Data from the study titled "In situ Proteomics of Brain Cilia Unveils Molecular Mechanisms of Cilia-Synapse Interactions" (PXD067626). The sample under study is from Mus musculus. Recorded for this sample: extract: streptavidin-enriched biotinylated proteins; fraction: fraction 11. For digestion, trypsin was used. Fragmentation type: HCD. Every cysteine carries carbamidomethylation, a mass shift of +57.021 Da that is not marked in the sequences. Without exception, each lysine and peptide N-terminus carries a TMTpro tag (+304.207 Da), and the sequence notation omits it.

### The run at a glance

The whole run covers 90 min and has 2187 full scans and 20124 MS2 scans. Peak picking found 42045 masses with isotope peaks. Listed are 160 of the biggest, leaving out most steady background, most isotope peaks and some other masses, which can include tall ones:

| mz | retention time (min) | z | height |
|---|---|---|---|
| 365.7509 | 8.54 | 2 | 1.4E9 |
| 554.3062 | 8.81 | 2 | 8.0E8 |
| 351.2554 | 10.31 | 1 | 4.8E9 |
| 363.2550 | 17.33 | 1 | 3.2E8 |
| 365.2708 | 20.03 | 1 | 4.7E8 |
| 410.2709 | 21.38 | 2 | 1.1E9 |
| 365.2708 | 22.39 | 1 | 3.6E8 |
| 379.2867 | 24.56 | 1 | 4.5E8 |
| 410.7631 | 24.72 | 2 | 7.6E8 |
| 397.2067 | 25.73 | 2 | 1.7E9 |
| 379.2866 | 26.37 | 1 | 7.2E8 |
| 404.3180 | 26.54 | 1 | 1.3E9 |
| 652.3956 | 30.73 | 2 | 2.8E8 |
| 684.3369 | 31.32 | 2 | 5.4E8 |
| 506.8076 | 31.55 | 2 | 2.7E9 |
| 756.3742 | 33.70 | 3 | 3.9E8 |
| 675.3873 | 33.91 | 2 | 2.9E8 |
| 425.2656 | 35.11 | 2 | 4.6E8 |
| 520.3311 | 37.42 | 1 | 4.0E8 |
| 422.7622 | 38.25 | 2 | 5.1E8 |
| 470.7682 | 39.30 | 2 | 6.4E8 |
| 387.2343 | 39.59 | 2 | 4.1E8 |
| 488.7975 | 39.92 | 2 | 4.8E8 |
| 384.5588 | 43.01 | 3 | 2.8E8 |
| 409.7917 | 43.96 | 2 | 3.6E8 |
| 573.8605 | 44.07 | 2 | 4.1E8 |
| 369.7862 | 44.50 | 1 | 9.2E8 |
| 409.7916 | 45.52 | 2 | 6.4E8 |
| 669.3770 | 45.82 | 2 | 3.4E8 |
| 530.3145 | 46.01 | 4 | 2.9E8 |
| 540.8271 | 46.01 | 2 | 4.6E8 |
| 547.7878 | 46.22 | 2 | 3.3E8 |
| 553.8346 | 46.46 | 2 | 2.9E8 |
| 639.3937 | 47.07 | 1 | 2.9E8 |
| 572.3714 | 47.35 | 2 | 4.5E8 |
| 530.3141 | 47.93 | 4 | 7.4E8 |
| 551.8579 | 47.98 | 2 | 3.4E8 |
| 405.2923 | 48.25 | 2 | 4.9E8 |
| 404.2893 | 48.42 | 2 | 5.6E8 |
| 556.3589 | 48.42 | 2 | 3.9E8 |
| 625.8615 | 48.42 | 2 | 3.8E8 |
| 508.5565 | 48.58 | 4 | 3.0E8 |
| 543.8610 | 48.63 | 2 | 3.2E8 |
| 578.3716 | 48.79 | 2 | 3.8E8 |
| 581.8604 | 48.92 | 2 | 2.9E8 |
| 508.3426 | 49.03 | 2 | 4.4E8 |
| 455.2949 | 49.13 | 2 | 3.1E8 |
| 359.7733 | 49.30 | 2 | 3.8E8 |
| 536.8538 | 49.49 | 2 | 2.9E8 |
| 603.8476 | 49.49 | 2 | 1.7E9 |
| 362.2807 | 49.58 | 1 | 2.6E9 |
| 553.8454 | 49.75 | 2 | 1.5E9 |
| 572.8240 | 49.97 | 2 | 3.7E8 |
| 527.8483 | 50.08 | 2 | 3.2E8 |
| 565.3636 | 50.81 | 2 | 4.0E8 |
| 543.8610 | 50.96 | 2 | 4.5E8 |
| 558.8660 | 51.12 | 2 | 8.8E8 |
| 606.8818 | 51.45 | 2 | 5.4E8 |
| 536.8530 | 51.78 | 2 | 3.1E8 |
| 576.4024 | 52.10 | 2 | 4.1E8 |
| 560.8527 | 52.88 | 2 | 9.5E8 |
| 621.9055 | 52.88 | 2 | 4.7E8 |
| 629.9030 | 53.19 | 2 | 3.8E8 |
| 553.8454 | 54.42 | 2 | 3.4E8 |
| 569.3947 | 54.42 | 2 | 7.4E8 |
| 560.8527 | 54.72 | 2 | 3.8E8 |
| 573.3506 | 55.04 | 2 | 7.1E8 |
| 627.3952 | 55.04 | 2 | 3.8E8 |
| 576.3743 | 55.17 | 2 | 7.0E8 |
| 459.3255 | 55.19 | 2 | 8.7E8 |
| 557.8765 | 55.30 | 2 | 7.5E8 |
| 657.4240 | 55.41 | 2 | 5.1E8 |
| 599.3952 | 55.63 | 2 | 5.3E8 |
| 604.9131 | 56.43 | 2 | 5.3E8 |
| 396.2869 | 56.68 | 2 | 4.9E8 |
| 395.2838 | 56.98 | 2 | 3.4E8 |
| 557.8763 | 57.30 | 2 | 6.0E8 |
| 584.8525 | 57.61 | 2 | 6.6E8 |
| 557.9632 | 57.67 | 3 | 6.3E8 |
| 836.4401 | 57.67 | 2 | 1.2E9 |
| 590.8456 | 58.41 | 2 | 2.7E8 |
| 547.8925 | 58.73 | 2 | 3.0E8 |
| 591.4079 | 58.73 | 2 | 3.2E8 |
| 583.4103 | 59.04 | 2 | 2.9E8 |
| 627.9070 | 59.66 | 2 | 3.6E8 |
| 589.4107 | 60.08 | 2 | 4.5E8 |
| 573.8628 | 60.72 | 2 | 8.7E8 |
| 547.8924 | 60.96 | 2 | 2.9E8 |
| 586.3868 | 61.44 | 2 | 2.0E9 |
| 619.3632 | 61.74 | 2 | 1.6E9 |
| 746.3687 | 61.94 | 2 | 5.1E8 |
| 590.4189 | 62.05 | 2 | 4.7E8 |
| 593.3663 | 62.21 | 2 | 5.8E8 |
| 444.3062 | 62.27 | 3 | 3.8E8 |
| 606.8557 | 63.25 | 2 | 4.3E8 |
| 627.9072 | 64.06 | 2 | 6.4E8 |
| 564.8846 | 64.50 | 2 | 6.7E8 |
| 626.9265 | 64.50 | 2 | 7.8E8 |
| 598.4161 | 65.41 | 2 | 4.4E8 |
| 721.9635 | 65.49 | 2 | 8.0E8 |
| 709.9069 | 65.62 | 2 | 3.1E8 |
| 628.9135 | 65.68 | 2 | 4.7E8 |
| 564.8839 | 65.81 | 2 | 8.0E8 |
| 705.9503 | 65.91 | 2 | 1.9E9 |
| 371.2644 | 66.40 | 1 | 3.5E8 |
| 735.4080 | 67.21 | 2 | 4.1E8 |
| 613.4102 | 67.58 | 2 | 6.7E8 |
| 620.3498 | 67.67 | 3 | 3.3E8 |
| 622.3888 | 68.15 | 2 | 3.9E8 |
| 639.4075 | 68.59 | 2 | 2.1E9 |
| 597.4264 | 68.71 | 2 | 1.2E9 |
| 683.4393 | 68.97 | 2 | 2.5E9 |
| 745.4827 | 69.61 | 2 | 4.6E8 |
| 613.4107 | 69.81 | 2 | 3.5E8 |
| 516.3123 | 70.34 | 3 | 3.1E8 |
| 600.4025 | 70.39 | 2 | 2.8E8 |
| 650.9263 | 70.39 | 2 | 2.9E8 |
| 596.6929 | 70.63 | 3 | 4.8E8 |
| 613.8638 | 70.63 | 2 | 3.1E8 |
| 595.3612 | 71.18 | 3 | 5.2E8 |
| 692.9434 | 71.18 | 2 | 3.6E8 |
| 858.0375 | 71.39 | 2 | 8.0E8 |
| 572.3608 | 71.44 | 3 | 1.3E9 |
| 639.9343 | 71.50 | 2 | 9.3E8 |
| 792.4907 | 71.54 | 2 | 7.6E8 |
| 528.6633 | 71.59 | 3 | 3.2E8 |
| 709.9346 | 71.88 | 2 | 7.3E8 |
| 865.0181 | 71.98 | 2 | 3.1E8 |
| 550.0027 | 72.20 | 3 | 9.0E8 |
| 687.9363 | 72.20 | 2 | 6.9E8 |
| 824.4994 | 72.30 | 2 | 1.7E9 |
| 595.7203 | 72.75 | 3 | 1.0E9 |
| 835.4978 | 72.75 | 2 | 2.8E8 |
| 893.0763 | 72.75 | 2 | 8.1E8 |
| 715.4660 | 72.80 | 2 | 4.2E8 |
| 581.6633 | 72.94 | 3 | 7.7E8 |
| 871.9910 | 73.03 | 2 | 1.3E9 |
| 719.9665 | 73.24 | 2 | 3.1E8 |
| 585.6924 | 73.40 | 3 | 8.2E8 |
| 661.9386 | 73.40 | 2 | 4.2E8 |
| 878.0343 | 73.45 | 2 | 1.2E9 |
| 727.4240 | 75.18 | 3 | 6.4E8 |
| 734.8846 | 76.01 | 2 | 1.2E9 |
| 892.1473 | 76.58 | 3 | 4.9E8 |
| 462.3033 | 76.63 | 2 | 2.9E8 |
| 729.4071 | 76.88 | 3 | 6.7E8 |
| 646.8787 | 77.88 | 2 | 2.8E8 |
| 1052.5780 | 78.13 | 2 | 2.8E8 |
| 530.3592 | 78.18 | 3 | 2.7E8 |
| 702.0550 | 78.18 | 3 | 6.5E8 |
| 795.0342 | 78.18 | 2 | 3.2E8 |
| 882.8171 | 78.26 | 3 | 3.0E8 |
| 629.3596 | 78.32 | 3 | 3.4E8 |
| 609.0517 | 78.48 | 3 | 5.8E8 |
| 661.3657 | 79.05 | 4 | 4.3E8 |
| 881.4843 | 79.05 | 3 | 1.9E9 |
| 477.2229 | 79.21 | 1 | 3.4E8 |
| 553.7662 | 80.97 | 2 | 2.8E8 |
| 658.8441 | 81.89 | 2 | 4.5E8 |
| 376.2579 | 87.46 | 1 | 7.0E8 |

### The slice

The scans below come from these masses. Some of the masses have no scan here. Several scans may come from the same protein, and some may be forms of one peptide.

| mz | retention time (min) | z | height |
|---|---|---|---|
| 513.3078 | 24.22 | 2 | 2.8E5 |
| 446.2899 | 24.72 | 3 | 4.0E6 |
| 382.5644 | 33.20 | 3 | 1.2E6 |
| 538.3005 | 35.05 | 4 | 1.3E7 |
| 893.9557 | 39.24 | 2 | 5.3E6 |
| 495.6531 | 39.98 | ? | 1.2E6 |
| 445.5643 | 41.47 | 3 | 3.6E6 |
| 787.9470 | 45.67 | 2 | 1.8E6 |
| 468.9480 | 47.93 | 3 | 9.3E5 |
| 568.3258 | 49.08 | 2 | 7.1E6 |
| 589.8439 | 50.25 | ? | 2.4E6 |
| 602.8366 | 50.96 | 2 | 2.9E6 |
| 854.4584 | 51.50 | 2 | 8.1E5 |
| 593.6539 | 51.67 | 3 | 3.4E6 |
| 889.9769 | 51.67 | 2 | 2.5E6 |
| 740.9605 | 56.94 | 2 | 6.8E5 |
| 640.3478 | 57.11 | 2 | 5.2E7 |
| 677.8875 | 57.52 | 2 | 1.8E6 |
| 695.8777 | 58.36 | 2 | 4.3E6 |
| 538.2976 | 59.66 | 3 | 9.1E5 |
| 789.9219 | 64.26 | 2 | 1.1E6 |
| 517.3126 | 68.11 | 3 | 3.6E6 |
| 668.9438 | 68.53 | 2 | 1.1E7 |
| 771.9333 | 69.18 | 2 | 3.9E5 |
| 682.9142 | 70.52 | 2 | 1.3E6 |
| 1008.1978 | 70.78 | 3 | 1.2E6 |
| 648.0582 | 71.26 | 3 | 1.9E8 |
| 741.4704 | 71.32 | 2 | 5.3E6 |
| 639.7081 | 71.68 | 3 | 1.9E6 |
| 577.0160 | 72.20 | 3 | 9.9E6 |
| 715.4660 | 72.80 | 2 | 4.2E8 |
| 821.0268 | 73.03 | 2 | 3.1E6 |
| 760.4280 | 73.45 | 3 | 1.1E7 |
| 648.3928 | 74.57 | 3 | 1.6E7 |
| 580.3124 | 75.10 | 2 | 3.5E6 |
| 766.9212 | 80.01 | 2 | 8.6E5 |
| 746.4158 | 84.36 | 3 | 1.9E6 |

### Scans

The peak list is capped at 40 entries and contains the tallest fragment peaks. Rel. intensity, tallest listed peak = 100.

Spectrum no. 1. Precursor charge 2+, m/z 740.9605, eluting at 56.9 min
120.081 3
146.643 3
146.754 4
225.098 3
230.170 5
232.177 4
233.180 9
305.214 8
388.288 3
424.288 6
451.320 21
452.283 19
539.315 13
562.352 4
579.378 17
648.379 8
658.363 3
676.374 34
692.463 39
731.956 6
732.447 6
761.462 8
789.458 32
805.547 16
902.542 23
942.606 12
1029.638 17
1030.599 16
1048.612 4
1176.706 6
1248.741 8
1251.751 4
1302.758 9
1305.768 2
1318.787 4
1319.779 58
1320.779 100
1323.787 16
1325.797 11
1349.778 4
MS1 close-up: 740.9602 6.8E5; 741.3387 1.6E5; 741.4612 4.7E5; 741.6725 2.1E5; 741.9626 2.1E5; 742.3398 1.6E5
Interpretation: FSHILQK (0.99)
Source protein: Brefeldin A-inhibited guanine nucleotide-exchange protein 1 (Arfgef1, G3X9K3) (or a close relative)
Identified fragments: 451.320 y1; 579.378 y2; 692.463 y3; 805.547 y4; 942.606 y5; 1029.638 y6; 452.283 b1; 539.315 b2; 676.374 b3; 789.458 b4; 902.542 b5; 1030.599 b6; 562.352 y2-NH3; 658.363 b3-H2O; 424.288 a1; 648.379 a3; 761.462 a4; 731.956 parent-H2O++; 732.447 parent-NH3++; 225.098 internal SH; 120.081 immonium F; 305.214 cleaved tag

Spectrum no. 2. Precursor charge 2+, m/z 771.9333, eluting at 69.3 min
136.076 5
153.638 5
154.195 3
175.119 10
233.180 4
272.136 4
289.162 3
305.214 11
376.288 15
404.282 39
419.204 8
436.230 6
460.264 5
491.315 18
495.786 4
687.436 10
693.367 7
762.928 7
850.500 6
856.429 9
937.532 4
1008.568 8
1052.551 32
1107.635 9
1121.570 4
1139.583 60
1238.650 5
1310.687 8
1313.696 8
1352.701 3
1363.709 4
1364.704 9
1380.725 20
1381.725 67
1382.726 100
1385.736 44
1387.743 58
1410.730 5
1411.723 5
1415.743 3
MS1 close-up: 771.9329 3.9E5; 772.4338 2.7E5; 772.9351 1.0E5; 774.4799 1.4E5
Interpretation: VSPVYSAVFGGR (0.99)
Source protein: Ankyrin repeat and SOCS box protein 3 (Asb3, Q9WV72)
Identified fragments: 175.119 y1; 289.162 y3; 436.230 y4; 693.367 y7; 856.429 y8; 1052.551 y10; 1139.583 y11; 404.282 b1; 491.315 b2; 687.436 b4; 850.500 b5; 937.532 b6; 1008.568 b7; 1107.635 b8; 272.136 y3-NH3; 419.204 y4-NH3; 1121.570 y11-H2O; 376.288 a1; 762.928 parent-H2O++; 136.076 immonium Y; 305.214 cleaved tag

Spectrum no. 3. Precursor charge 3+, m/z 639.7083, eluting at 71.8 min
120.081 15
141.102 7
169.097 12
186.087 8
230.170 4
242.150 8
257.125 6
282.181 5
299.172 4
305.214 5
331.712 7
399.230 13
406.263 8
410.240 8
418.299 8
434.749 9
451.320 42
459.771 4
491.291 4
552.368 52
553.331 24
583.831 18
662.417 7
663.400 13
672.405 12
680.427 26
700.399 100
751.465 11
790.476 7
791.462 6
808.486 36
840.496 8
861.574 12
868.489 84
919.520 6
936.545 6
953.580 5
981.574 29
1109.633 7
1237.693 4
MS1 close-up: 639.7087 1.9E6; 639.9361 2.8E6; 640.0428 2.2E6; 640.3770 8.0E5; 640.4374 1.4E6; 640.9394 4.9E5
Interpretation: TFFPALQGAQTK (0.99)
Source protein: Tryptophan--tRNA ligase, cytoplasmic (Wars1, P32921)
Identified fragments: 451.320 y1; 552.368 y2; 680.427 y3; 751.465 y4; 808.486 y5; 936.545 y6; 406.263 b1; 553.331 b2; 700.399 b3; 868.489 b5; 981.574 b6; 1109.633 b7; 1237.693 b9; 662.417 y3-H2O; 663.400 y3-NH3; 331.712 y3-H2O++; 790.476 y5-H2O; 791.462 y5-NH3; 919.520 y6-NH3; 459.771 y6-H2O++; 672.405 a3; 840.496 a5; 953.580 a6; 141.102 internal PA-CO; 169.097 internal PA; 186.087 internal QG; 242.150 internal LQ; 257.125 internal QGA; 282.181 internal PAL; 299.172 internal LQG; 410.240 internal PALQ; 120.081 immonium F; 305.214 cleaved tag

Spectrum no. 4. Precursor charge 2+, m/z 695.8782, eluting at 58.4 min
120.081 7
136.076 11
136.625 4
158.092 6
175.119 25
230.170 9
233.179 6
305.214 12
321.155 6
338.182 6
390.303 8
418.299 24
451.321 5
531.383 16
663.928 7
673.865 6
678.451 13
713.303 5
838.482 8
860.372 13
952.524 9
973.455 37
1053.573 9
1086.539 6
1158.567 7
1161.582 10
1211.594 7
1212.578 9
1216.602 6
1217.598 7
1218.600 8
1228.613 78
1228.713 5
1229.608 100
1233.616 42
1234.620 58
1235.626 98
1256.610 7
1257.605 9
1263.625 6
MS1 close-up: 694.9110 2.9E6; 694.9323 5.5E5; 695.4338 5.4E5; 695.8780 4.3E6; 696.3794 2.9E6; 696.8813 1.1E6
Interpretation: ILFCNTYR (0.99)
Source protein: Glypican-5 (Gpc5, Q8CAL5)
Identified fragments: 175.119 y1; 338.182 y2; 713.303 y5; 860.372 y6; 973.455 y7; 418.299 b1; 531.383 b2; 678.451 b3; 838.482 b4; 952.524 b5; 1053.573 b6; 158.092 y1-NH3; 321.155 y2-NH3; 390.303 a1; 120.081 immonium F; 136.076 immonium Y; 305.214 cleaved tag

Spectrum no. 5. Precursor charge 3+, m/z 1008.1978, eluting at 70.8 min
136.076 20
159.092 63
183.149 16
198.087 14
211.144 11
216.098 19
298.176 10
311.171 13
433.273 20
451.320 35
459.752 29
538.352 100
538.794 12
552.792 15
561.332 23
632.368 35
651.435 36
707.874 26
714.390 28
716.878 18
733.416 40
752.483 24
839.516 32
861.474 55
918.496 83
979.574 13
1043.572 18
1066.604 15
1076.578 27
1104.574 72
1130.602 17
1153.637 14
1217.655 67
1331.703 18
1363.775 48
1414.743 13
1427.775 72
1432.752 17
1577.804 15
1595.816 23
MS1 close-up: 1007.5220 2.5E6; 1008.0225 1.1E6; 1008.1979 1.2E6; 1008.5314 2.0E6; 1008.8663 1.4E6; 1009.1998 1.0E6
Interpretation: QQATQGWINTYPLSSGM[Oxidation]STISK (0.99)
Source protein: Phosphatidylinositol 4-kinase alpha (Pi4ka, E9Q3L2)
Identified fragments: 451.320 y1; 538.352 y2; 651.435 y3; 752.483 y4; 839.516 y5; 1043.572 y7; 1130.602 y8; 1427.775 y11; 714.390 y11++; 433.273 b1; 561.332 b2; 632.368 b3; 733.416 b4; 861.474 b5; 918.496 b6; 1104.574 b7; 1217.655 b8; 1331.703 b9; 1432.752 b10; 1595.816 b11; 979.574 y7-CH4SO; 1066.604 y8-CH4SO; 1153.637 y9-CH4SO; 1363.775 y11-CH4SO; 1414.743 b10-H2O; 1577.804 b11-H2O; 1076.578 a7; 183.149 internal PL-CO; 198.087 internal NT-H2O; 211.144 internal PL; 216.098 internal NT; 298.176 internal PLS; 136.076 immonium Y; 159.092 immonium W

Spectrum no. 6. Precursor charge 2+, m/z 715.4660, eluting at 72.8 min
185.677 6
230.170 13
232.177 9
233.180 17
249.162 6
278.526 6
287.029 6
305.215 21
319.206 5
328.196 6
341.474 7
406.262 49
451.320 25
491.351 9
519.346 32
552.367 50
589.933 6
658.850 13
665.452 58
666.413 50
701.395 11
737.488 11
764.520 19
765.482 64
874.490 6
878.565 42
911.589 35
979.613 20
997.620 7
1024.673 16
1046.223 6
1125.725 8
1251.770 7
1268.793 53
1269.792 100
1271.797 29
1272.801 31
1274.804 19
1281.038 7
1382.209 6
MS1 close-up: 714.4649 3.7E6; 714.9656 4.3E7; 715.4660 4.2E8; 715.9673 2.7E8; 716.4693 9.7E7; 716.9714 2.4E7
Interpretation: TIFVLTK (0.95)
Source protein: Dynamin-like GTPase OPA1, mitochondrial (Opa1, P58281) (or a close relative)
Identified fragments: 451.320 y1; 552.367 y2; 665.452 y3; 764.520 y4; 911.589 y5; 1024.673 y6; 406.262 b1; 519.346 b2; 666.413 b3; 765.482 b4; 878.565 b5; 979.613 b6; 491.351 a2; 737.488 a4; 305.215 cleaved tag

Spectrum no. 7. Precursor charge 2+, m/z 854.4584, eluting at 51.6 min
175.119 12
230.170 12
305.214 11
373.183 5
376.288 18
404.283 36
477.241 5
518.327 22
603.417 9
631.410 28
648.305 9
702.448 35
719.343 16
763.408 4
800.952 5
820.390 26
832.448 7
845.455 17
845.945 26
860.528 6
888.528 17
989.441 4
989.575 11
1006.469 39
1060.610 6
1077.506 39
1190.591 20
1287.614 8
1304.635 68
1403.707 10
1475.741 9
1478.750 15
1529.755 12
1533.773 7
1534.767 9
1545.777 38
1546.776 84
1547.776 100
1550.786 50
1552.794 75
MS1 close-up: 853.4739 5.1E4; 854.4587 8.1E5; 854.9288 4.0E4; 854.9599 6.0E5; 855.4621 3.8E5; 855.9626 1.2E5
Interpretation: VNLAWTAGNSNTR (0.99)
Source protein: Non-selective voltage-gated ion channel VDAC1 (Vdac1, Q60932)
Identified fragments: 175.119 y1; 477.241 y4; 648.305 y6; 719.343 y7; 820.390 y8; 1006.469 y9; 1077.506 y10; 1190.591 y11; 1304.635 y12; 404.283 b1; 518.327 b2; 631.410 b3; 702.448 b4; 888.528 b5; 989.575 b6; 1060.610 b7; 373.183 y3-NH3; 989.441 y9-NH3; 1287.614 y12-NH3; 376.288 a1; 603.417 a3; 860.528 a5; 845.455 parent-H2O++; 845.945 parent-NH3++; 305.214 cleaved tag

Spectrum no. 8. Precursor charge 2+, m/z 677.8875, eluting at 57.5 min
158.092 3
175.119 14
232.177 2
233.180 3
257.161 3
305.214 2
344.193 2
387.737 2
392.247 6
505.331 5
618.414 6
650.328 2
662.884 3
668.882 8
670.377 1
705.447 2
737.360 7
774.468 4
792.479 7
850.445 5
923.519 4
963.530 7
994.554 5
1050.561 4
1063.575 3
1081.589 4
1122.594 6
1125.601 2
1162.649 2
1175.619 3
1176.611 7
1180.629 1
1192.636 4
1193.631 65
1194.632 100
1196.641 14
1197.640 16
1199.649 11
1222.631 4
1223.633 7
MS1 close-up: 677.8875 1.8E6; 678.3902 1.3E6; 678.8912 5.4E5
Interpretation: SLISSMASVR (0.99)
Source protein: Zinc finger ZZ-type and EF-hand domain-containing protein 1 (Zzef1, Q5SSH7)
Identified fragments: 175.119 y1; 650.328 y6; 737.360 y7; 850.445 y8; 963.530 y9; 392.247 b1; 505.331 b2; 618.414 b3; 705.447 b4; 792.479 b5; 923.519 b6; 994.554 b7; 1081.589 b8; 158.092 y1-NH3; 257.161 y2-NH3; 344.193 y3-NH3; 774.468 b5-H2O; 1063.575 b8-H2O; 1162.649 b9-H2O; 668.882 parent-H2O++; 305.214 cleaved tag

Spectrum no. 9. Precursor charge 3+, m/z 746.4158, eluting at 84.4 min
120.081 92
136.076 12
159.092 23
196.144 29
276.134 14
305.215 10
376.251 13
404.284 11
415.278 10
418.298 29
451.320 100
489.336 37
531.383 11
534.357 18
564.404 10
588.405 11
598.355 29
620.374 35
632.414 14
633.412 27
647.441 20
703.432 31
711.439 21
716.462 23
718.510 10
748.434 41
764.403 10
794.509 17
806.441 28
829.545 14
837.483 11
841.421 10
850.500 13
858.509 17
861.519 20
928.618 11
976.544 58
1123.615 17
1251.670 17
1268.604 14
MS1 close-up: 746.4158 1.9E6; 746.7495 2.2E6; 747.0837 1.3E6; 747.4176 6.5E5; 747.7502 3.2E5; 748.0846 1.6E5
Interpretation: ALMQLDFQQFLM[Oxidation]K (0.99)
Source protein: Syndetin (Vps50, Q8CI71)
Identified fragments: 451.320 y1; 598.355 y2; 711.439 y3; 858.509 y4; 376.251 b1; 489.336 b2; 620.374 b3; 748.434 b4; 861.519 b5; 976.544 b6; 1123.615 b7; 1251.670 b8; 534.357 y2-CH4SO; 647.441 y3-CH4SO; 794.509 y4-CH4SO; 276.134 internal FQ; 120.081 immonium F; 305.215 cleaved tag

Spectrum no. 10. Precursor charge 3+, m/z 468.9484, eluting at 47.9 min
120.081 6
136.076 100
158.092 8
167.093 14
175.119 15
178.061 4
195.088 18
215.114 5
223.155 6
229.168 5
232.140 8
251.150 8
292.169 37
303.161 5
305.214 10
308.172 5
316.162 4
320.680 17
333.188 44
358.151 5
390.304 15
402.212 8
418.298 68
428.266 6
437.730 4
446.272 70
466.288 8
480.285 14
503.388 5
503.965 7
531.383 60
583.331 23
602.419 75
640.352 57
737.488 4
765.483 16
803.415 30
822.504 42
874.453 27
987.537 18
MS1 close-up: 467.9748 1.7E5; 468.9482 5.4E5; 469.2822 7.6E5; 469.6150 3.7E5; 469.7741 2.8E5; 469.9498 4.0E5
Interpretation: LIAYGHLTGR (0.99)
Source protein: Brefeldin A-inhibited guanine nucleotide-exchange protein 1 (Arfgef1, G3X9K3)
Identified fragments: 175.119 y1; 232.140 y2; 333.188 y3; 446.272 y4; 583.331 y5; 292.169 y5++; 640.352 y6; 320.680 y6++; 803.415 y7; 402.212 y7++; 874.453 y8; 437.730 y8++; 987.537 y9; 418.298 b1; 531.383 b2; 602.419 b3; 765.483 b4; 822.504 b5; 480.285 b6++; 158.092 y1-NH3; 215.114 y2-NH3; 316.162 y3-NH3; 428.266 y4-H2O; 390.304 a1; 503.388 a2; 737.488 a4; 167.093 internal GH-CO; 195.088 internal GH; 223.155 internal HL-CO; 251.150 internal HL; 308.172 internal GHL; 358.151 internal YGH; 136.076 immonium Y; 305.214 cleaved tag

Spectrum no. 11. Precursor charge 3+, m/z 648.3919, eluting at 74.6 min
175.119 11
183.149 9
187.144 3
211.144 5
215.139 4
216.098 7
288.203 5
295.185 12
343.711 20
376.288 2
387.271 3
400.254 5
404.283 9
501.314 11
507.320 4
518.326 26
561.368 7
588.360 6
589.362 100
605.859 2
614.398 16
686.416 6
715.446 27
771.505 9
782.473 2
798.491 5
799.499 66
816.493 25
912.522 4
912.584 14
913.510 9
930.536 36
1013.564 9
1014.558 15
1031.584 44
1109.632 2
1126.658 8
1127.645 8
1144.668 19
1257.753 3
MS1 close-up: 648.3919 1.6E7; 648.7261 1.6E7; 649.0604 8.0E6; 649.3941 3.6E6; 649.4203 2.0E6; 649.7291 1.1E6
Interpretation: VNAPILTNTTLNVIR (0.99)
Source protein: Syndetin (Vps50, Q8CI71)
Identified fragments: 175.119 y1; 288.203 y2; 387.271 y3; 501.314 y4; 614.398 y5; 715.446 y6; 816.493 y7; 930.536 y8; 1031.584 y9; 1144.668 y10; 1257.753 y11; 404.283 b1; 518.326 b2; 589.362 b3; 686.416 b4; 799.499 b5; 912.584 b6; 912.522 y8-H2O; 913.510 y8-NH3; 1013.564 y9-H2O; 1014.558 y9-NH3; 1126.658 y10-H2O; 1127.645 y10-NH3; 782.473 b5-NH3; 376.288 a1; 561.368 a3; 771.505 a5; 183.149 internal PI-CO; 187.144 internal LT-CO; 211.144 internal PI; 215.139 internal LT; 216.098 internal TN

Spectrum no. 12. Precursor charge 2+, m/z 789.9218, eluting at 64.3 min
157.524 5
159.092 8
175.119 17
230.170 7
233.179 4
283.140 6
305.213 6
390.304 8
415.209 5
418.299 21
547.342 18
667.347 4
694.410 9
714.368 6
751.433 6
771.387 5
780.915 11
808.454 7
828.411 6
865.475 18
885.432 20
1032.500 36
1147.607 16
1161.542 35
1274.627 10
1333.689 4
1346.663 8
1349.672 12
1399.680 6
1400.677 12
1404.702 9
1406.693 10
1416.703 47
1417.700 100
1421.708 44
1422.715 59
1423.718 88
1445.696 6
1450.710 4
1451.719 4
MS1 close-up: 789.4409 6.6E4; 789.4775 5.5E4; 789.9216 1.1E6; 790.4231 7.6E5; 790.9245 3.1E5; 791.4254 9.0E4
Interpretation: LEFGGGPGQWAR (0.99)
Source protein: Neurexin-2 (Nrxn2, E9Q7X7)
Identified fragments: 175.119 y1; 714.368 y6; 771.387 y7; 828.411 y8; 885.432 y9; 1032.500 y10; 1161.542 y11; 418.299 b1; 547.342 b2; 694.410 b3; 751.433 b4; 808.454 b5; 865.475 b6; 1147.607 b9; 1333.689 b10; 415.209 y3-NH3; 390.304 a1; 780.915 parent-H2O++; 283.140 internal PGQ; 159.092 immonium W; 305.213 cleaved tag

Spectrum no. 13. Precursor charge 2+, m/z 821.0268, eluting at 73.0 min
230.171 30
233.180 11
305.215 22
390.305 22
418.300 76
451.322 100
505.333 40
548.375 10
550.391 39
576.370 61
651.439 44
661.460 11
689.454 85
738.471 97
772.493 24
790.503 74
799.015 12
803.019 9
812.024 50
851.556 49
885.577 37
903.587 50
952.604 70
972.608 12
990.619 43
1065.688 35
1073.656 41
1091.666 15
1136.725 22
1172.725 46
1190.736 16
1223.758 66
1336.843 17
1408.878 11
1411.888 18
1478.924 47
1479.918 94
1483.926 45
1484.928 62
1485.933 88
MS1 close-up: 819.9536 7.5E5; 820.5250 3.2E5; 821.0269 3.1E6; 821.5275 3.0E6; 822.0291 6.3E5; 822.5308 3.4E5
Interpretation: LSALTLSTVK (0.99)
Source protein: Neurexin-2 (Nrxn2, E9Q7X7)
Identified fragments: 451.322 y1; 550.391 y2; 651.439 y3; 738.471 y4; 851.556 y5; 952.604 y6; 1065.688 y7; 1136.725 y8; 1223.758 y9; 418.300 b1; 505.333 b2; 576.370 b3; 689.454 b4; 790.503 b5; 903.587 b6; 990.619 b7; 1091.666 b8; 1190.736 b9; 772.493 b5-H2O; 885.577 b6-H2O; 972.608 b7-H2O; 1073.656 b8-H2O; 1172.725 b9-H2O; 390.305 a1; 548.375 a3; 661.460 a4; 812.024 parent-H2O++; 305.215 cleaved tag

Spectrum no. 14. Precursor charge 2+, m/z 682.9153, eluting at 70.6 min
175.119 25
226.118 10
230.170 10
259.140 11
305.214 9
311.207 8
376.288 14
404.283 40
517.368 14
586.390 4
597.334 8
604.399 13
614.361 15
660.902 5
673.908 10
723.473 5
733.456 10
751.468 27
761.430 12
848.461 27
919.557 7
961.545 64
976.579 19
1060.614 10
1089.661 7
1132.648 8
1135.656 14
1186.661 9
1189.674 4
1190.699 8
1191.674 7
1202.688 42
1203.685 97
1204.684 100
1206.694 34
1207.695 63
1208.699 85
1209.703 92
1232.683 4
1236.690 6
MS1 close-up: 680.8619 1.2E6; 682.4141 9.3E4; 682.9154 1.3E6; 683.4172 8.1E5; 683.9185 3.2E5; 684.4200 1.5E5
Interpretation: VLSFPAGITR (0.99)
Source protein: SH3-containing GRB2-like protein 3-interacting protein 1 (Sgip1, Q8VD37)
Identified fragments: 175.119 y1; 614.361 y6; 761.430 y7; 848.461 y8; 961.545 y9; 404.283 b1; 517.368 b2; 604.399 b3; 751.468 b4; 919.557 b6; 976.579 b7; 1089.661 b8; 1190.699 b9; 259.140 y2-NH3; 597.334 y6-NH3; 586.390 b3-H2O; 733.456 b4-H2O; 376.288 a1; 723.473 a4; 673.908 parent-H2O++; 226.118 internal PAG; 305.214 cleaved tag

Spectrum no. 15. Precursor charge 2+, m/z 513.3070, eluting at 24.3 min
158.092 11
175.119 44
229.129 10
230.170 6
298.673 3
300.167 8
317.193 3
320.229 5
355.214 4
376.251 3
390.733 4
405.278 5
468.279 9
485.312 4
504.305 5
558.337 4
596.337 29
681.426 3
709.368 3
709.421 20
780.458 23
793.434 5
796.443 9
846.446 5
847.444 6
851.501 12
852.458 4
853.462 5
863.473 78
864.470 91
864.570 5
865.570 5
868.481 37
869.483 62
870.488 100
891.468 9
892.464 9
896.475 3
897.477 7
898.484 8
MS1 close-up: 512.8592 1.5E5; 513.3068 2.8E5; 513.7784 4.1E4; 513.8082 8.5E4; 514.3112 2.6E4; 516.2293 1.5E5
Interpretation: YAGIAAR (0.98)
Source protein: Talin-1 (Tln1, P26039)
Identified fragments: 175.119 y1; 317.193 y3; 558.337 y6; 468.279 b1; 596.337 b3; 709.421 b4; 780.458 b5; 851.501 b6; 158.092 y1-NH3; 229.129 y2-NH3; 300.167 y3-NH3; 681.426 a4; 504.305 parent-H2O++

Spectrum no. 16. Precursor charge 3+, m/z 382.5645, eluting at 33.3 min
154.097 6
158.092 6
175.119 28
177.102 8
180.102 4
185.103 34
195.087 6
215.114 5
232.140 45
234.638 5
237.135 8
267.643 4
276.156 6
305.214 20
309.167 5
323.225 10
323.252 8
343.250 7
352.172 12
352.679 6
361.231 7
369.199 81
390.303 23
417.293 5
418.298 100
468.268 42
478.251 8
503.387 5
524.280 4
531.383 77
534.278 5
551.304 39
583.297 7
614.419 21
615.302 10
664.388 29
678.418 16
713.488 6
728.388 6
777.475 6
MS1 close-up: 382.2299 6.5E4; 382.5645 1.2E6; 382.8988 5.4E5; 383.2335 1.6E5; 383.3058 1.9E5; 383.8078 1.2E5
Interpretation: LLM[Oxidation]VHGR (0.99)
Source protein: Probable phospholipid-transporting ATPase IIA (Atp9a, O70228) (or a close relative)
Identified fragments: 175.119 y1; 232.140 y2; 369.199 y3; 185.103 y3++; 468.268 y4; 234.638 y4++; 615.302 y5; 728.388 y6; 418.298 b1; 531.383 b2; 678.418 b3; 158.092 y1-NH3; 215.114 y2-NH3; 352.172 y3-NH3; 551.304 y5-CH4SO; 664.388 y6-CH4SO; 614.419 b3-CH4SO; 713.488 b4-CH4SO; 390.303 a1; 503.387 a2; 361.231 parent-CH4SO+++; 195.087 internal HG; 237.135 internal VH; 305.214 cleaved tag

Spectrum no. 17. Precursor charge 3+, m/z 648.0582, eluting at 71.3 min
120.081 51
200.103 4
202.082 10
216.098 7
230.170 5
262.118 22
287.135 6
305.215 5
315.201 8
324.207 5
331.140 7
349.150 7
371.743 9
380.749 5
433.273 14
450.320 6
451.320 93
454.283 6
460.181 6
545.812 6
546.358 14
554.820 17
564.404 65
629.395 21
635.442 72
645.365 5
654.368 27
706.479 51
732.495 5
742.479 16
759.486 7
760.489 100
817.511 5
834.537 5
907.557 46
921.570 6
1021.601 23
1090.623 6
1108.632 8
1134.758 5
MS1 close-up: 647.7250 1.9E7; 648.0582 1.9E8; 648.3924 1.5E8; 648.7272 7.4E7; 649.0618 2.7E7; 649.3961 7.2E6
Interpretation: QLTIFNSQAAIK (0.99)
Source protein: Neurexin-2 (Nrxn2, E9Q7X7)
Identified fragments: 451.320 y1; 564.404 y2; 635.442 y3; 706.479 y4; 834.537 y5; 921.570 y6; 433.273 b1; 546.358 b2; 760.489 b4; 907.557 b5; 1021.601 b6; 1108.632 b7; 817.511 y5-NH3; 629.395 b3-H2O; 742.479 b4-H2O; 1090.623 b7-H2O; 732.495 a4; 200.103 internal QA; 202.082 internal NS; 216.098 internal SQ; 262.118 internal FN; 287.135 internal SQA; 331.140 internal FNS-H2O; 349.150 internal FNS; 120.081 immonium F; 305.215 cleaved tag

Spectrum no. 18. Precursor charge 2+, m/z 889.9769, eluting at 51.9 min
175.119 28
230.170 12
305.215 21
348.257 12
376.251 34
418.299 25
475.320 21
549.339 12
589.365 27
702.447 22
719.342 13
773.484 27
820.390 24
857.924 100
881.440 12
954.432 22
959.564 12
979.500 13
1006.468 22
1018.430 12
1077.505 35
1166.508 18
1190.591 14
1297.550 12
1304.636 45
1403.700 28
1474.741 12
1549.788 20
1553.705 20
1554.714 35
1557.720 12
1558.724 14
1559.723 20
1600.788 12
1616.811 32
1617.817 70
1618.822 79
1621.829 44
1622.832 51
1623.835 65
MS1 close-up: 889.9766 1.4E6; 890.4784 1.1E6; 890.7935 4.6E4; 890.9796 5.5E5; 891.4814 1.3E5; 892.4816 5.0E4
Against scan 7, the neutral mass is about 71.04 Da heavier. Shared peaks include that scan's y1, y7, y8, y9, y10, y11 and y12. Moved by the same mass: scan 7's b1 to 475.320 (b2 here), b2 to 589.365 (b3 here), b3 to 702.447 (b4 here), b4 to 773.484 (b5 here), b5 to 959.564 (b6 here).
Interpretation: AVNLAWTAGNSNTR (0.99)
Source protein: Non-selective voltage-gated ion channel VDAC1 (Vdac1, Q60932)
Identified fragments: 175.119 y1; 719.342 y7; 820.390 y8; 1006.468 y9; 1077.505 y10; 1190.591 y11; 1304.636 y12; 1403.700 y13; 376.251 b1; 475.320 b2; 589.365 b3; 702.447 b4; 773.484 b5; 959.564 b6; 348.257 a1; 305.215 cleaved tag

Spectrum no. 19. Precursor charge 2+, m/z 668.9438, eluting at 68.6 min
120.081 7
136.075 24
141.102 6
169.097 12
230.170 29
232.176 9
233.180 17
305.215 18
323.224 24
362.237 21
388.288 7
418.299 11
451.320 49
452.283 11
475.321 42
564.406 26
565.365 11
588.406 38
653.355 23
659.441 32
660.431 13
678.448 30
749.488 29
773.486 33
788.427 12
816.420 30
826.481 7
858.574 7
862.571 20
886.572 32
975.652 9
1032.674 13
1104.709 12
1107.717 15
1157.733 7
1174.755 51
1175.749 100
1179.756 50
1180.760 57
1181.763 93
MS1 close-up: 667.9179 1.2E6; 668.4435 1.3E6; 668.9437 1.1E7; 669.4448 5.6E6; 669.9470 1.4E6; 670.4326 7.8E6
Interpretation: GLLANLK (0.99)
Source protein: Neurexin-2 (Nrxn2, E9Q7X7)
Identified fragments: 451.320 y1; 564.406 y2; 678.448 y3; 749.488 y4; 862.571 y5; 975.652 y6; 362.237 b1; 475.321 b2; 588.406 b3; 659.441 b4; 773.486 b5; 886.572 b6; 858.574 a6; 660.431 parent-NH3++; 305.215 cleaved tag

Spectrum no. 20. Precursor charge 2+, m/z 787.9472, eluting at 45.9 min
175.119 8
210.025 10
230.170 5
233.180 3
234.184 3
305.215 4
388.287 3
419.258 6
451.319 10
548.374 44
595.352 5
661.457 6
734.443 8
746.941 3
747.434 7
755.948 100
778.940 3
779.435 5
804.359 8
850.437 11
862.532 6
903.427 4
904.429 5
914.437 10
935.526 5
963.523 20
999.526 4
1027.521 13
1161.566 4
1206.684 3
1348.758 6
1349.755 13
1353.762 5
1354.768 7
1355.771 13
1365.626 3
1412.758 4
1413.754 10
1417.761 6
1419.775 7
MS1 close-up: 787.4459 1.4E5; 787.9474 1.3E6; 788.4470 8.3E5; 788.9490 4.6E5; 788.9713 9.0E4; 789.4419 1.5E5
Interpretation: NM[Oxidation]FSNLPK (0.99)
Source protein: Neurexin-2 (Nrxn2, E9Q7X7)
Identified fragments: 451.319 y1; 548.374 y2; 661.457 y3; 862.532 y5; 419.258 b1; 914.437 b5; 1027.521 b6; 850.437 b5-CH4SO; 963.523 b6-CH4SO; 999.526 a6; 755.948 parent-CH4SO++; 778.940 parent-H2O++; 779.435 parent-NH3++; 305.215 cleaved tag

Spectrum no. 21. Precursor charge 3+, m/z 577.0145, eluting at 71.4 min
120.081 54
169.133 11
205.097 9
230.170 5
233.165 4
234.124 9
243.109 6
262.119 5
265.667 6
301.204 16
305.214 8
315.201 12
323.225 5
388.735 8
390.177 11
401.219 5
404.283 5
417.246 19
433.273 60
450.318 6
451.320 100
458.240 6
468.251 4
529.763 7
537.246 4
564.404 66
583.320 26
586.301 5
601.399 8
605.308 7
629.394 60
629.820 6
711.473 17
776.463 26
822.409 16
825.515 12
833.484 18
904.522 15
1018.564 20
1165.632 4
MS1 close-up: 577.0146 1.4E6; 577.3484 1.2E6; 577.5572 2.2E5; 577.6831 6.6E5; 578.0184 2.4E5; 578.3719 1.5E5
Interpretation: QPVFGANFIK (0.99)
Source protein: WW domain-binding protein 2 (Wbp2, P97765)
Identified fragments: 451.320 y1; 564.404 y2; 711.473 y3; 825.515 y4; 433.273 b1; 629.394 b3; 776.463 b4; 833.484 b5; 904.522 b6; 1018.564 b7; 1165.632 b8; 601.399 a3; 205.097 internal FG; 234.124 internal NF-CO; 243.109 internal GAN; 262.119 internal NF; 390.177 internal FGAN; 401.219 internal PVFG; 586.301 internal PVFGAN; 120.081 immonium F; 305.214 cleaved tag

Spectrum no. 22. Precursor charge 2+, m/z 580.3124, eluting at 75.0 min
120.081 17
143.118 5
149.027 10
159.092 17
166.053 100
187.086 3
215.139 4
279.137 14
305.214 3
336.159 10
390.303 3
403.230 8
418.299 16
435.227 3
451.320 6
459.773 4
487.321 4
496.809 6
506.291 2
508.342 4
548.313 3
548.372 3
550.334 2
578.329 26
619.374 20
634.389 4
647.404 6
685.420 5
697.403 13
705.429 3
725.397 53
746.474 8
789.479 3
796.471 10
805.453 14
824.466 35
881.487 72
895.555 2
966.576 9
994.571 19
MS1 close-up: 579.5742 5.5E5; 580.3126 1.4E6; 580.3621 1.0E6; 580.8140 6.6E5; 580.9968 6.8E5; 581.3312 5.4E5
Interpretation: LCFVGLM[Oxidation] (0.99)
Source protein: Sodium/potassium-transporting ATPase subunit alpha-3 (Atp1a3, Q6PIC6) (or a close relative)
Identified fragments: 166.053 y1; 279.137 y2; 336.159 y3; 435.227 y4; 418.299 b1; 578.329 b2; 725.397 b3; 824.466 b4; 881.487 b5; 994.571 b6; 215.139 y2-CH4SO; 390.303 a1; 550.334 a2; 697.403 a3; 796.471 a4; 966.576 a6; 548.313 parent-CH4SO++; 120.081 immonium F; 305.214 cleaved tag

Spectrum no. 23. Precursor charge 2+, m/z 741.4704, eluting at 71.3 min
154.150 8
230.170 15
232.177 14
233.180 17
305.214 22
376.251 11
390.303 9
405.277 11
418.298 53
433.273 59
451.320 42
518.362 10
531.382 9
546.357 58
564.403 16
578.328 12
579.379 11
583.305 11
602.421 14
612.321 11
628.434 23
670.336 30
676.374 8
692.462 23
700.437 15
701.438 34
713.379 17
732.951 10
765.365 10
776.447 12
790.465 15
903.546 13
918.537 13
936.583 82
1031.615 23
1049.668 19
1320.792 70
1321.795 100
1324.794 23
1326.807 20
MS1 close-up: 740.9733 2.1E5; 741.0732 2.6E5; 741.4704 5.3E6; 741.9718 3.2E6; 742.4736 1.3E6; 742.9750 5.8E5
Interpretation: QLPFQLK (0.95)
Source protein: Zinc finger ZZ-type and EF-hand domain-containing protein 1 (Zzef1, Q5SSH7)
Identified fragments: 451.320 y1; 564.403 y2; 692.462 y3; 936.583 y5; 1049.668 y6; 433.273 b1; 546.357 b2; 918.537 b5; 1031.615 b6; 405.277 a1; 518.362 a2; 732.951 parent-NH3++; 305.214 cleaved tag

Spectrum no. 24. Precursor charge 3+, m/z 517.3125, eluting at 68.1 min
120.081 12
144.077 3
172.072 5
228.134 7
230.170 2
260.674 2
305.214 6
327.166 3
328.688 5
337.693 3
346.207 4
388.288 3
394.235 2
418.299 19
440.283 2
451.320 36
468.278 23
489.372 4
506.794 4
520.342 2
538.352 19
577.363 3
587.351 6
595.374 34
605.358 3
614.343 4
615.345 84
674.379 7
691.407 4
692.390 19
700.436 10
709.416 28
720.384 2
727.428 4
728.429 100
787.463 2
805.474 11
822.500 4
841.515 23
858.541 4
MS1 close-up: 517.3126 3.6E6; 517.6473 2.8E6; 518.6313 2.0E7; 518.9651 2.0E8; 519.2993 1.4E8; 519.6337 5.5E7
Interpretation: YFILNGSK (0.99)
Source protein: Complex I assembly factor ACAD9, mitochondrial (Acad9, Q8JZN5)
Identified fragments: 451.320 y1; 538.352 y2; 595.374 y3; 709.416 y4; 822.500 y5; 468.278 b1; 615.345 b2; 728.429 b3; 841.515 b4; 520.342 y2-H2O; 260.674 y2-H2O++; 577.363 y3-H2O; 691.407 y4-H2O; 692.390 y4-NH3; 346.207 y4-H2O++; 805.474 y5-NH3; 440.283 a1; 587.351 a2; 700.436 a3; 144.077 internal NG-CO; 172.072 internal NG; 228.134 internal LN; 120.081 immonium F; 305.214 cleaved tag

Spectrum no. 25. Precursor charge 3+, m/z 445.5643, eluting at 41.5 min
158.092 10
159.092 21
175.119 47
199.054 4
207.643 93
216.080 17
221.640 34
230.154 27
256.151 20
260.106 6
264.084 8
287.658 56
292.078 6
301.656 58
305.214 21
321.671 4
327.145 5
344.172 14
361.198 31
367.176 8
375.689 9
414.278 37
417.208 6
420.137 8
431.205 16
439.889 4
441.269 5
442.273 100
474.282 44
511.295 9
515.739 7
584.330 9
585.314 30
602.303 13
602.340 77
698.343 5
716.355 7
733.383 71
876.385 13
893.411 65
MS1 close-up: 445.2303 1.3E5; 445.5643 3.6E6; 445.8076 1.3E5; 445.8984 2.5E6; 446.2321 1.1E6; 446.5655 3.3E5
Interpretation: HCMQLWR (0.99)
Source protein: UDP-N-acetylglucosamine--peptide N-acetylglucosaminyltransferase 110 kDa subunit (Ogt, Q8CGY8)
Identified fragments: 175.119 y1; 361.198 y2; 474.282 y3; 602.340 y4; 733.383 y5; 893.411 y6; 442.273 b1; 221.640 b1++; 602.303 b2; 301.656 b2++; 367.176 b3++; 431.205 b4++; 158.092 y1-NH3; 344.172 y2-NH3; 584.330 y4-H2O; 585.314 y4-NH3; 716.355 y5-NH3; 876.385 y6-NH3; 414.278 a1; 439.889 parent-NH3+++; 260.106 internal MQ; 264.084 internal CM-CO; 292.078 internal CM; 420.137 internal CMQ; 159.092 immonium W; 305.214 cleaved tag

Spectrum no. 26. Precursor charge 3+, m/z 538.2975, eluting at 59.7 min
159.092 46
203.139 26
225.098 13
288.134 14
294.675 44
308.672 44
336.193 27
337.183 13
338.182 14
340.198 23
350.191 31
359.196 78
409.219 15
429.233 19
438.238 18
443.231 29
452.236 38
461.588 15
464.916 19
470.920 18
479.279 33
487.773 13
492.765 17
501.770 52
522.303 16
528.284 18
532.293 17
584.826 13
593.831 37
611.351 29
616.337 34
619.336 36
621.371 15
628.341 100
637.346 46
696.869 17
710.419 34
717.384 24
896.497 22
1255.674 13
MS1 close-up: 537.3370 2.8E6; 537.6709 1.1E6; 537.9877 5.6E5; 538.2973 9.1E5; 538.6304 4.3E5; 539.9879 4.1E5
Interpretation: SSHTWVALSHIA (0.99)
Source protein: Sodium/potassium-transporting ATPase subunit alpha-3 (Atp1a3, Q6PIC6)
Identified fragments: 203.139 y2; 340.198 y3; 611.351 y6; 710.419 y7; 896.497 y8; 479.279 b2; 616.337 b3; 308.672 b3++; 717.384 b4; 359.196 b4++; 452.236 b5++; 501.770 b6++; 593.831 b8++; 637.346 b9++; 409.219 y4-H2O; 522.303 y5-H2O; 350.191 b4-H2O++; 443.231 b5-H2O++; 492.765 b6-H2O++; 528.284 b7-H2O++; 584.826 b8-H2O++; 1255.674 b9-H2O; 628.341 b9-H2O++; 696.869 b10-H2O++; 532.293 parent-H2O+++; 225.098 internal SH; 288.134 internal TW; 338.182 internal LSH; 159.092 immonium W

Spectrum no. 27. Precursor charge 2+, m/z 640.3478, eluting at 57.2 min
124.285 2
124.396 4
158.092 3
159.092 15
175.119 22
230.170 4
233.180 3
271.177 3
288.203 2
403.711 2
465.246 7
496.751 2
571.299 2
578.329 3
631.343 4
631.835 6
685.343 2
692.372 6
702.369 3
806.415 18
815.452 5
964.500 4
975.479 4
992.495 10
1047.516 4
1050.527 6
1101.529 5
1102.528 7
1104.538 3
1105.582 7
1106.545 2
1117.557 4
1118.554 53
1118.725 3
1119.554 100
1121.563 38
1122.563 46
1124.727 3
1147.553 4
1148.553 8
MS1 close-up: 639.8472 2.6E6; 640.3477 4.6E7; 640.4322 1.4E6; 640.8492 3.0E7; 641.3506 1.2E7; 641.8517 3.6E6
Interpretation: CLNNWLR (0.99)
Source protein: EPM2A-interacting protein 1 (Epm2aip1, Q8VEH5)
Identified fragments: 175.119 y1; 288.203 y2; 702.369 y5; 815.452 y6; 465.246 b1; 578.329 b2; 692.372 b3; 806.415 b4; 992.495 b5; 1105.582 b6; 158.092 y1-NH3; 271.177 y2-NH3; 571.299 y4-NH3; 685.343 y5-NH3; 964.500 a5; 631.343 parent-H2O++; 631.835 parent-NH3++; 159.092 immonium W

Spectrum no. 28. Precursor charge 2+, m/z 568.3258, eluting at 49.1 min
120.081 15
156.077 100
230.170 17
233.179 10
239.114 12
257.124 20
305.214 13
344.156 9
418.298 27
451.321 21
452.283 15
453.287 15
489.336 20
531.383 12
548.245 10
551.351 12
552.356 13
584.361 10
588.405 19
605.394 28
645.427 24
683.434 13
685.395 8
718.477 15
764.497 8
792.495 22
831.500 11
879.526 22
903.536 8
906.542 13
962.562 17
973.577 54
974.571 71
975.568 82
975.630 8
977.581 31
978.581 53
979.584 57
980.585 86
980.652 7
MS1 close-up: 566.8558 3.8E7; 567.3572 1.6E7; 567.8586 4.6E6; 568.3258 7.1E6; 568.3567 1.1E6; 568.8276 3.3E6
Interpretation: LAVGFSTH (0.99)
Source protein: Neurexin-2 (Nrxn2, E9Q7X7)
Identified fragments: 156.077 y1; 257.124 y2; 344.156 y3; 548.245 y5; 418.298 b1; 489.336 b2; 588.405 b3; 645.427 b4; 792.495 b5; 879.526 b6; 239.114 y2-H2O; 962.562 b7-H2O; 764.497 a5; 120.081 immonium F; 305.214 cleaved tag

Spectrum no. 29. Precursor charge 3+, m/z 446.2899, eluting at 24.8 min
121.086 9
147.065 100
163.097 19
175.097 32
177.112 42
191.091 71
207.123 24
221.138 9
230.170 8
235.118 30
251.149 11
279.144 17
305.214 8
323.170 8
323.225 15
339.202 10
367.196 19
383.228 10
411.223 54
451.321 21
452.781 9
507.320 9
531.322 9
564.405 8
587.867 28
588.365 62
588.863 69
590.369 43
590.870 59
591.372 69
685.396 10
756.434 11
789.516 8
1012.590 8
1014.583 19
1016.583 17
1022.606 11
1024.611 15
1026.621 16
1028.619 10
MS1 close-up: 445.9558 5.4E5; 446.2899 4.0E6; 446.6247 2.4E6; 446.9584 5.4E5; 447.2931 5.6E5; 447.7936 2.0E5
Interpretation: RSPGAIK (0.90)
Source protein: SH3-containing GRB2-like protein 3-interacting protein 1 (Sgip1, Q8VD37)
Identified fragments: 451.321 y1; 564.405 y2; 789.516 y5; 531.322 b2-NH3; 685.396 b4-NH3; 756.434 b5-NH3; 305.214 cleaved tag

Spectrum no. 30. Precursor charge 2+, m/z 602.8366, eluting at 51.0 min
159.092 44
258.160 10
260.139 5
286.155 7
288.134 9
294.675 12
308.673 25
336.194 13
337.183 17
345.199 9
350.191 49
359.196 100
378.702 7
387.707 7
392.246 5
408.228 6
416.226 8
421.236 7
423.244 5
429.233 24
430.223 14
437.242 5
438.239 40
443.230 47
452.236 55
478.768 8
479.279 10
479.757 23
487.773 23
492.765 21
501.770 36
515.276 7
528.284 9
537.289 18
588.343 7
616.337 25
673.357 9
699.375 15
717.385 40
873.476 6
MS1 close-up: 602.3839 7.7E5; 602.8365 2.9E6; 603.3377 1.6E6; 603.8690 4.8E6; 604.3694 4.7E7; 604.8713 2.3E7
Against scan 26, the neutral mass is about 408.21 Da lighter. The peaks in common include scan 26's b2, b3, b4, b4++, b5++ and b6++.
Interpretation: SSHTWVAL (0.98)
Source protein: Sodium/potassium-transporting ATPase subunit alpha-3 (Atp1a3, Q6PIC6)
Identified fragments: 392.246 b1; 479.279 b2; 616.337 b3; 717.385 b4; 359.196 b4++; 452.236 b5++; 501.770 b6++; 537.289 b7++; 699.375 b4-H2O; 350.191 b4-H2O++; 443.230 b5-H2O++; 492.765 b6-H2O++; 528.284 b7-H2O++; 588.343 a3; 258.160 internal WV-CO; 260.139 internal TW-CO; 286.155 internal WV; 288.134 internal TW; 159.092 immonium W

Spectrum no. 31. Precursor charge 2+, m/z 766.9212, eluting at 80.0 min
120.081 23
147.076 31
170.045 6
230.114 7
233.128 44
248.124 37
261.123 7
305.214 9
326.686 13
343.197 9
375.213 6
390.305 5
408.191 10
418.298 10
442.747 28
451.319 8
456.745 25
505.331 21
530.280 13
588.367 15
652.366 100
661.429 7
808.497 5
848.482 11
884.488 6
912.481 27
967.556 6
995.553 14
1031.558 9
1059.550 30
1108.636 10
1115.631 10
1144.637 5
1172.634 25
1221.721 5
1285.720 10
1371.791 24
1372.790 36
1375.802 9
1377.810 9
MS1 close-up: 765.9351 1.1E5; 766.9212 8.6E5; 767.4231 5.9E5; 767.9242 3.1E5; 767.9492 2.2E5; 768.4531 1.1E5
Interpretation: SLM[Oxidation]PYFLLTQ (0.98)
Source protein: 26S proteasome non-ATPase regulatory subunit 3 (Psmd3, P14685)
Identified fragments: 147.076 y1; 248.124 y2; 505.331 b2; 652.366 b3; 912.481 b5; 1059.550 b6; 1172.634 b7; 1285.720 b8; 230.114 y2-H2O; 343.197 y3-H2O; 588.367 b3-CH4SO; 848.482 b5-CH4SO; 995.553 b6-CH4SO; 1108.636 b7-CH4SO; 1221.721 b8-CH4SO; 884.488 a5; 1031.558 a6; 1144.637 a7; 233.128 internal PY-CO; 261.123 internal PY; 408.191 internal PYF; 120.081 immonium F; 305.214 cleaved tag

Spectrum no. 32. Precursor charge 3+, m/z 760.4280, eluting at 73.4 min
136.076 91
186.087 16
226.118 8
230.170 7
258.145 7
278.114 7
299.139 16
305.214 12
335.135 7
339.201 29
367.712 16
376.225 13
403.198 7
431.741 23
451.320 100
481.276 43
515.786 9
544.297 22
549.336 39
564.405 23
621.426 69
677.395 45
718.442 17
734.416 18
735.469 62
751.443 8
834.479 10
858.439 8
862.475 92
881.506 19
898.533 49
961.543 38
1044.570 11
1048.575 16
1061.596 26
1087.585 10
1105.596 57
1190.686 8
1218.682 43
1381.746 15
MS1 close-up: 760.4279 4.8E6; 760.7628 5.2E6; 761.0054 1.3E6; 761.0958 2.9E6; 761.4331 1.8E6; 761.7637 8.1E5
Interpretation: PFQGQVSGLYYNGLK (0.99)
Source protein: Neurexin-2 (Nrxn2, E9Q7X7)
Identified fragments: 451.320 y1; 564.405 y2; 621.426 y3; 735.469 y4; 898.533 y5; 1061.596 y6; 549.336 b2; 677.395 b3; 734.416 b4; 862.475 b5; 961.543 b6; 1048.575 b7; 1105.596 b8; 1218.682 b9; 1381.746 b10; 718.442 y4-NH3; 881.506 y5-NH3; 1044.570 y6-NH3; 1087.585 b8-H2O; 834.479 a5; 1190.686 a9; 186.087 internal QG; 258.145 internal SGL; 278.114 internal YN; 335.135 internal YNG; 136.076 immonium Y; 305.214 cleaved tag

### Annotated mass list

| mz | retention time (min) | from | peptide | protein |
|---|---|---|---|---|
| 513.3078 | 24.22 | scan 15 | YAGIAAR | Tln1 |
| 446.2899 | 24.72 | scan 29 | RSPGAIK | Sgip1 |
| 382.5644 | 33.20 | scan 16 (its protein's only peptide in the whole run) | LLM[Oxidation]VHGR | Atp9a (or a close relative) (rests on one peptide) |
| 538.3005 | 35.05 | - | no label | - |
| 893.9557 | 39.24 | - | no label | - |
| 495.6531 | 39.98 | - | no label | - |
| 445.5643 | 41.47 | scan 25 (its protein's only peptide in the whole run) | HCMQLWR | Ogt (rests on one peptide) |
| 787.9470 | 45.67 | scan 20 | NM[Oxidation]FSNLPK | Nrxn2 |
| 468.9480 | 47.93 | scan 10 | LIAYGHLTGR | Arfgef1 |
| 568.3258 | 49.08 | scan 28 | LAVGFSTH | Nrxn2 |
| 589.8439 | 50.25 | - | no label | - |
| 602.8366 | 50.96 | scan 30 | SSHTWVAL | Atp1a3 |
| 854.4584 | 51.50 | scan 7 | VNLAWTAGNSNTR | Vdac1 |
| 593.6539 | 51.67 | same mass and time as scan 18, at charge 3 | AVNLAWTAGNSNTR | Vdac1 |
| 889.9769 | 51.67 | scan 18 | AVNLAWTAGNSNTR | Vdac1 |
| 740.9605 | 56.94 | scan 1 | FSHILQK | Arfgef1 (or a close relative) |
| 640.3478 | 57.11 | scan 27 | CLNNWLR | Epm2aip1 |
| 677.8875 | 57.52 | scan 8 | SLISSMASVR | Zzef1 |
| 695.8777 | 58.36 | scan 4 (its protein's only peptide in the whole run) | ILFCNTYR | Gpc5 (rests on one peptide) |
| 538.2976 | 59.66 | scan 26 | SSHTWVALSHIA | Atp1a3 |
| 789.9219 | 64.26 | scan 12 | LEFGGGPGQWAR | Nrxn2 |
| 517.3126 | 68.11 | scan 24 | YFILNGSK | Acad9 |
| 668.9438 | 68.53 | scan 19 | GLLANLK | Nrxn2 |
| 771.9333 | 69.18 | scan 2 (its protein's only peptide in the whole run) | VSPVYSAVFGGR | Asb3 (rests on one peptide) |
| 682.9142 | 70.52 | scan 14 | VLSFPAGITR | Sgip1 |
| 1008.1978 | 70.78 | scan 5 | QQATQGWINTYPLSSGM[Oxidation]STISK | Pi4ka |
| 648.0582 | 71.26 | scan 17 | QLTIFNSQAAIK | Nrxn2 |
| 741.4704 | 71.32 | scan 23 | QLPFQLK | Zzef1 |
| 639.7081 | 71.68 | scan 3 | TFFPALQGAQTK | Wars1 |
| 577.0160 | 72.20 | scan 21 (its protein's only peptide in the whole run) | QPVFGANFIK | Wbp2 (rests on one peptide) |
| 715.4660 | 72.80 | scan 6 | TIFVLTK | Opa1 (or a close relative) |
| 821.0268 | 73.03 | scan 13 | LSALTLSTVK | Nrxn2 |
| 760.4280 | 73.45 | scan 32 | PFQGQVSGLYYNGLK | Nrxn2 |
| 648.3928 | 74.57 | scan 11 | VNAPILTNTTLNVIR | Vps50 |
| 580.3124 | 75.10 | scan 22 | LCFVGLM[Oxidation] | Atp1a3 (or a close relative) |
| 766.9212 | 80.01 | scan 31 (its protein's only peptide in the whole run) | SLM[Oxidation]PYFLLTQ | Psmd3 (rests on one peptide) |
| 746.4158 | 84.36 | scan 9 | ALMQLDFQQFLM[Oxidation]K | Vps50 |

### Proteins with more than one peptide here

- Scans 1 and 10: 2 peptides of Brefeldin A-inhibited guanine nucleotide-exchange protein 1 (Arfgef1, G3X9K3). These scans cover residues 106-115 and 412-418 of its 1846 residues. 1 of the peptides could also come from a close relative.
- Scans 7 and 18: 2 peptides of Non-selective voltage-gated ion channel VDAC1 (Vdac1, Q60932). These scans cover residues 218-231 of its 296 residues.
- Scans 8 and 23: 2 peptides of Zinc finger ZZ-type and EF-hand domain-containing protein 1 (Zzef1, Q5SSH7). These scans cover residues 508-517 and 2195-2201 of its 2924 residues.
- Scans 9 and 11: 2 peptides of Syndetin (Vps50, Q8CI71). These scans cover residues 602-616 and 875-887 of its 964 residues.
- Scans 12, 13, 17, 19, 20, 28 and 32: 7 peptides of Neurexin-2 (Nrxn2, E9Q7X7). These scans cover residues 29-40, 161-170, 177-183, 1047-1054, 1165-1172, 1285-1296 and 1305-1319 of its 1710 residues.
- Scans 14 and 29: 2 peptides of SH3-containing GRB2-like protein 3-interacting protein 1 (Sgip1, Q8VD37). These scans cover residues 159-165 and 569-578 of its 806 residues.
- Scans 22, 26 and 30: 3 peptides of Sodium/potassium-transporting ATPase subunit alpha-3 (Atp1a3, Q6PIC6). These scans cover residues 404-415 and 573-579 of its 1013 residues. 1 of the peptides could also come from a close relative.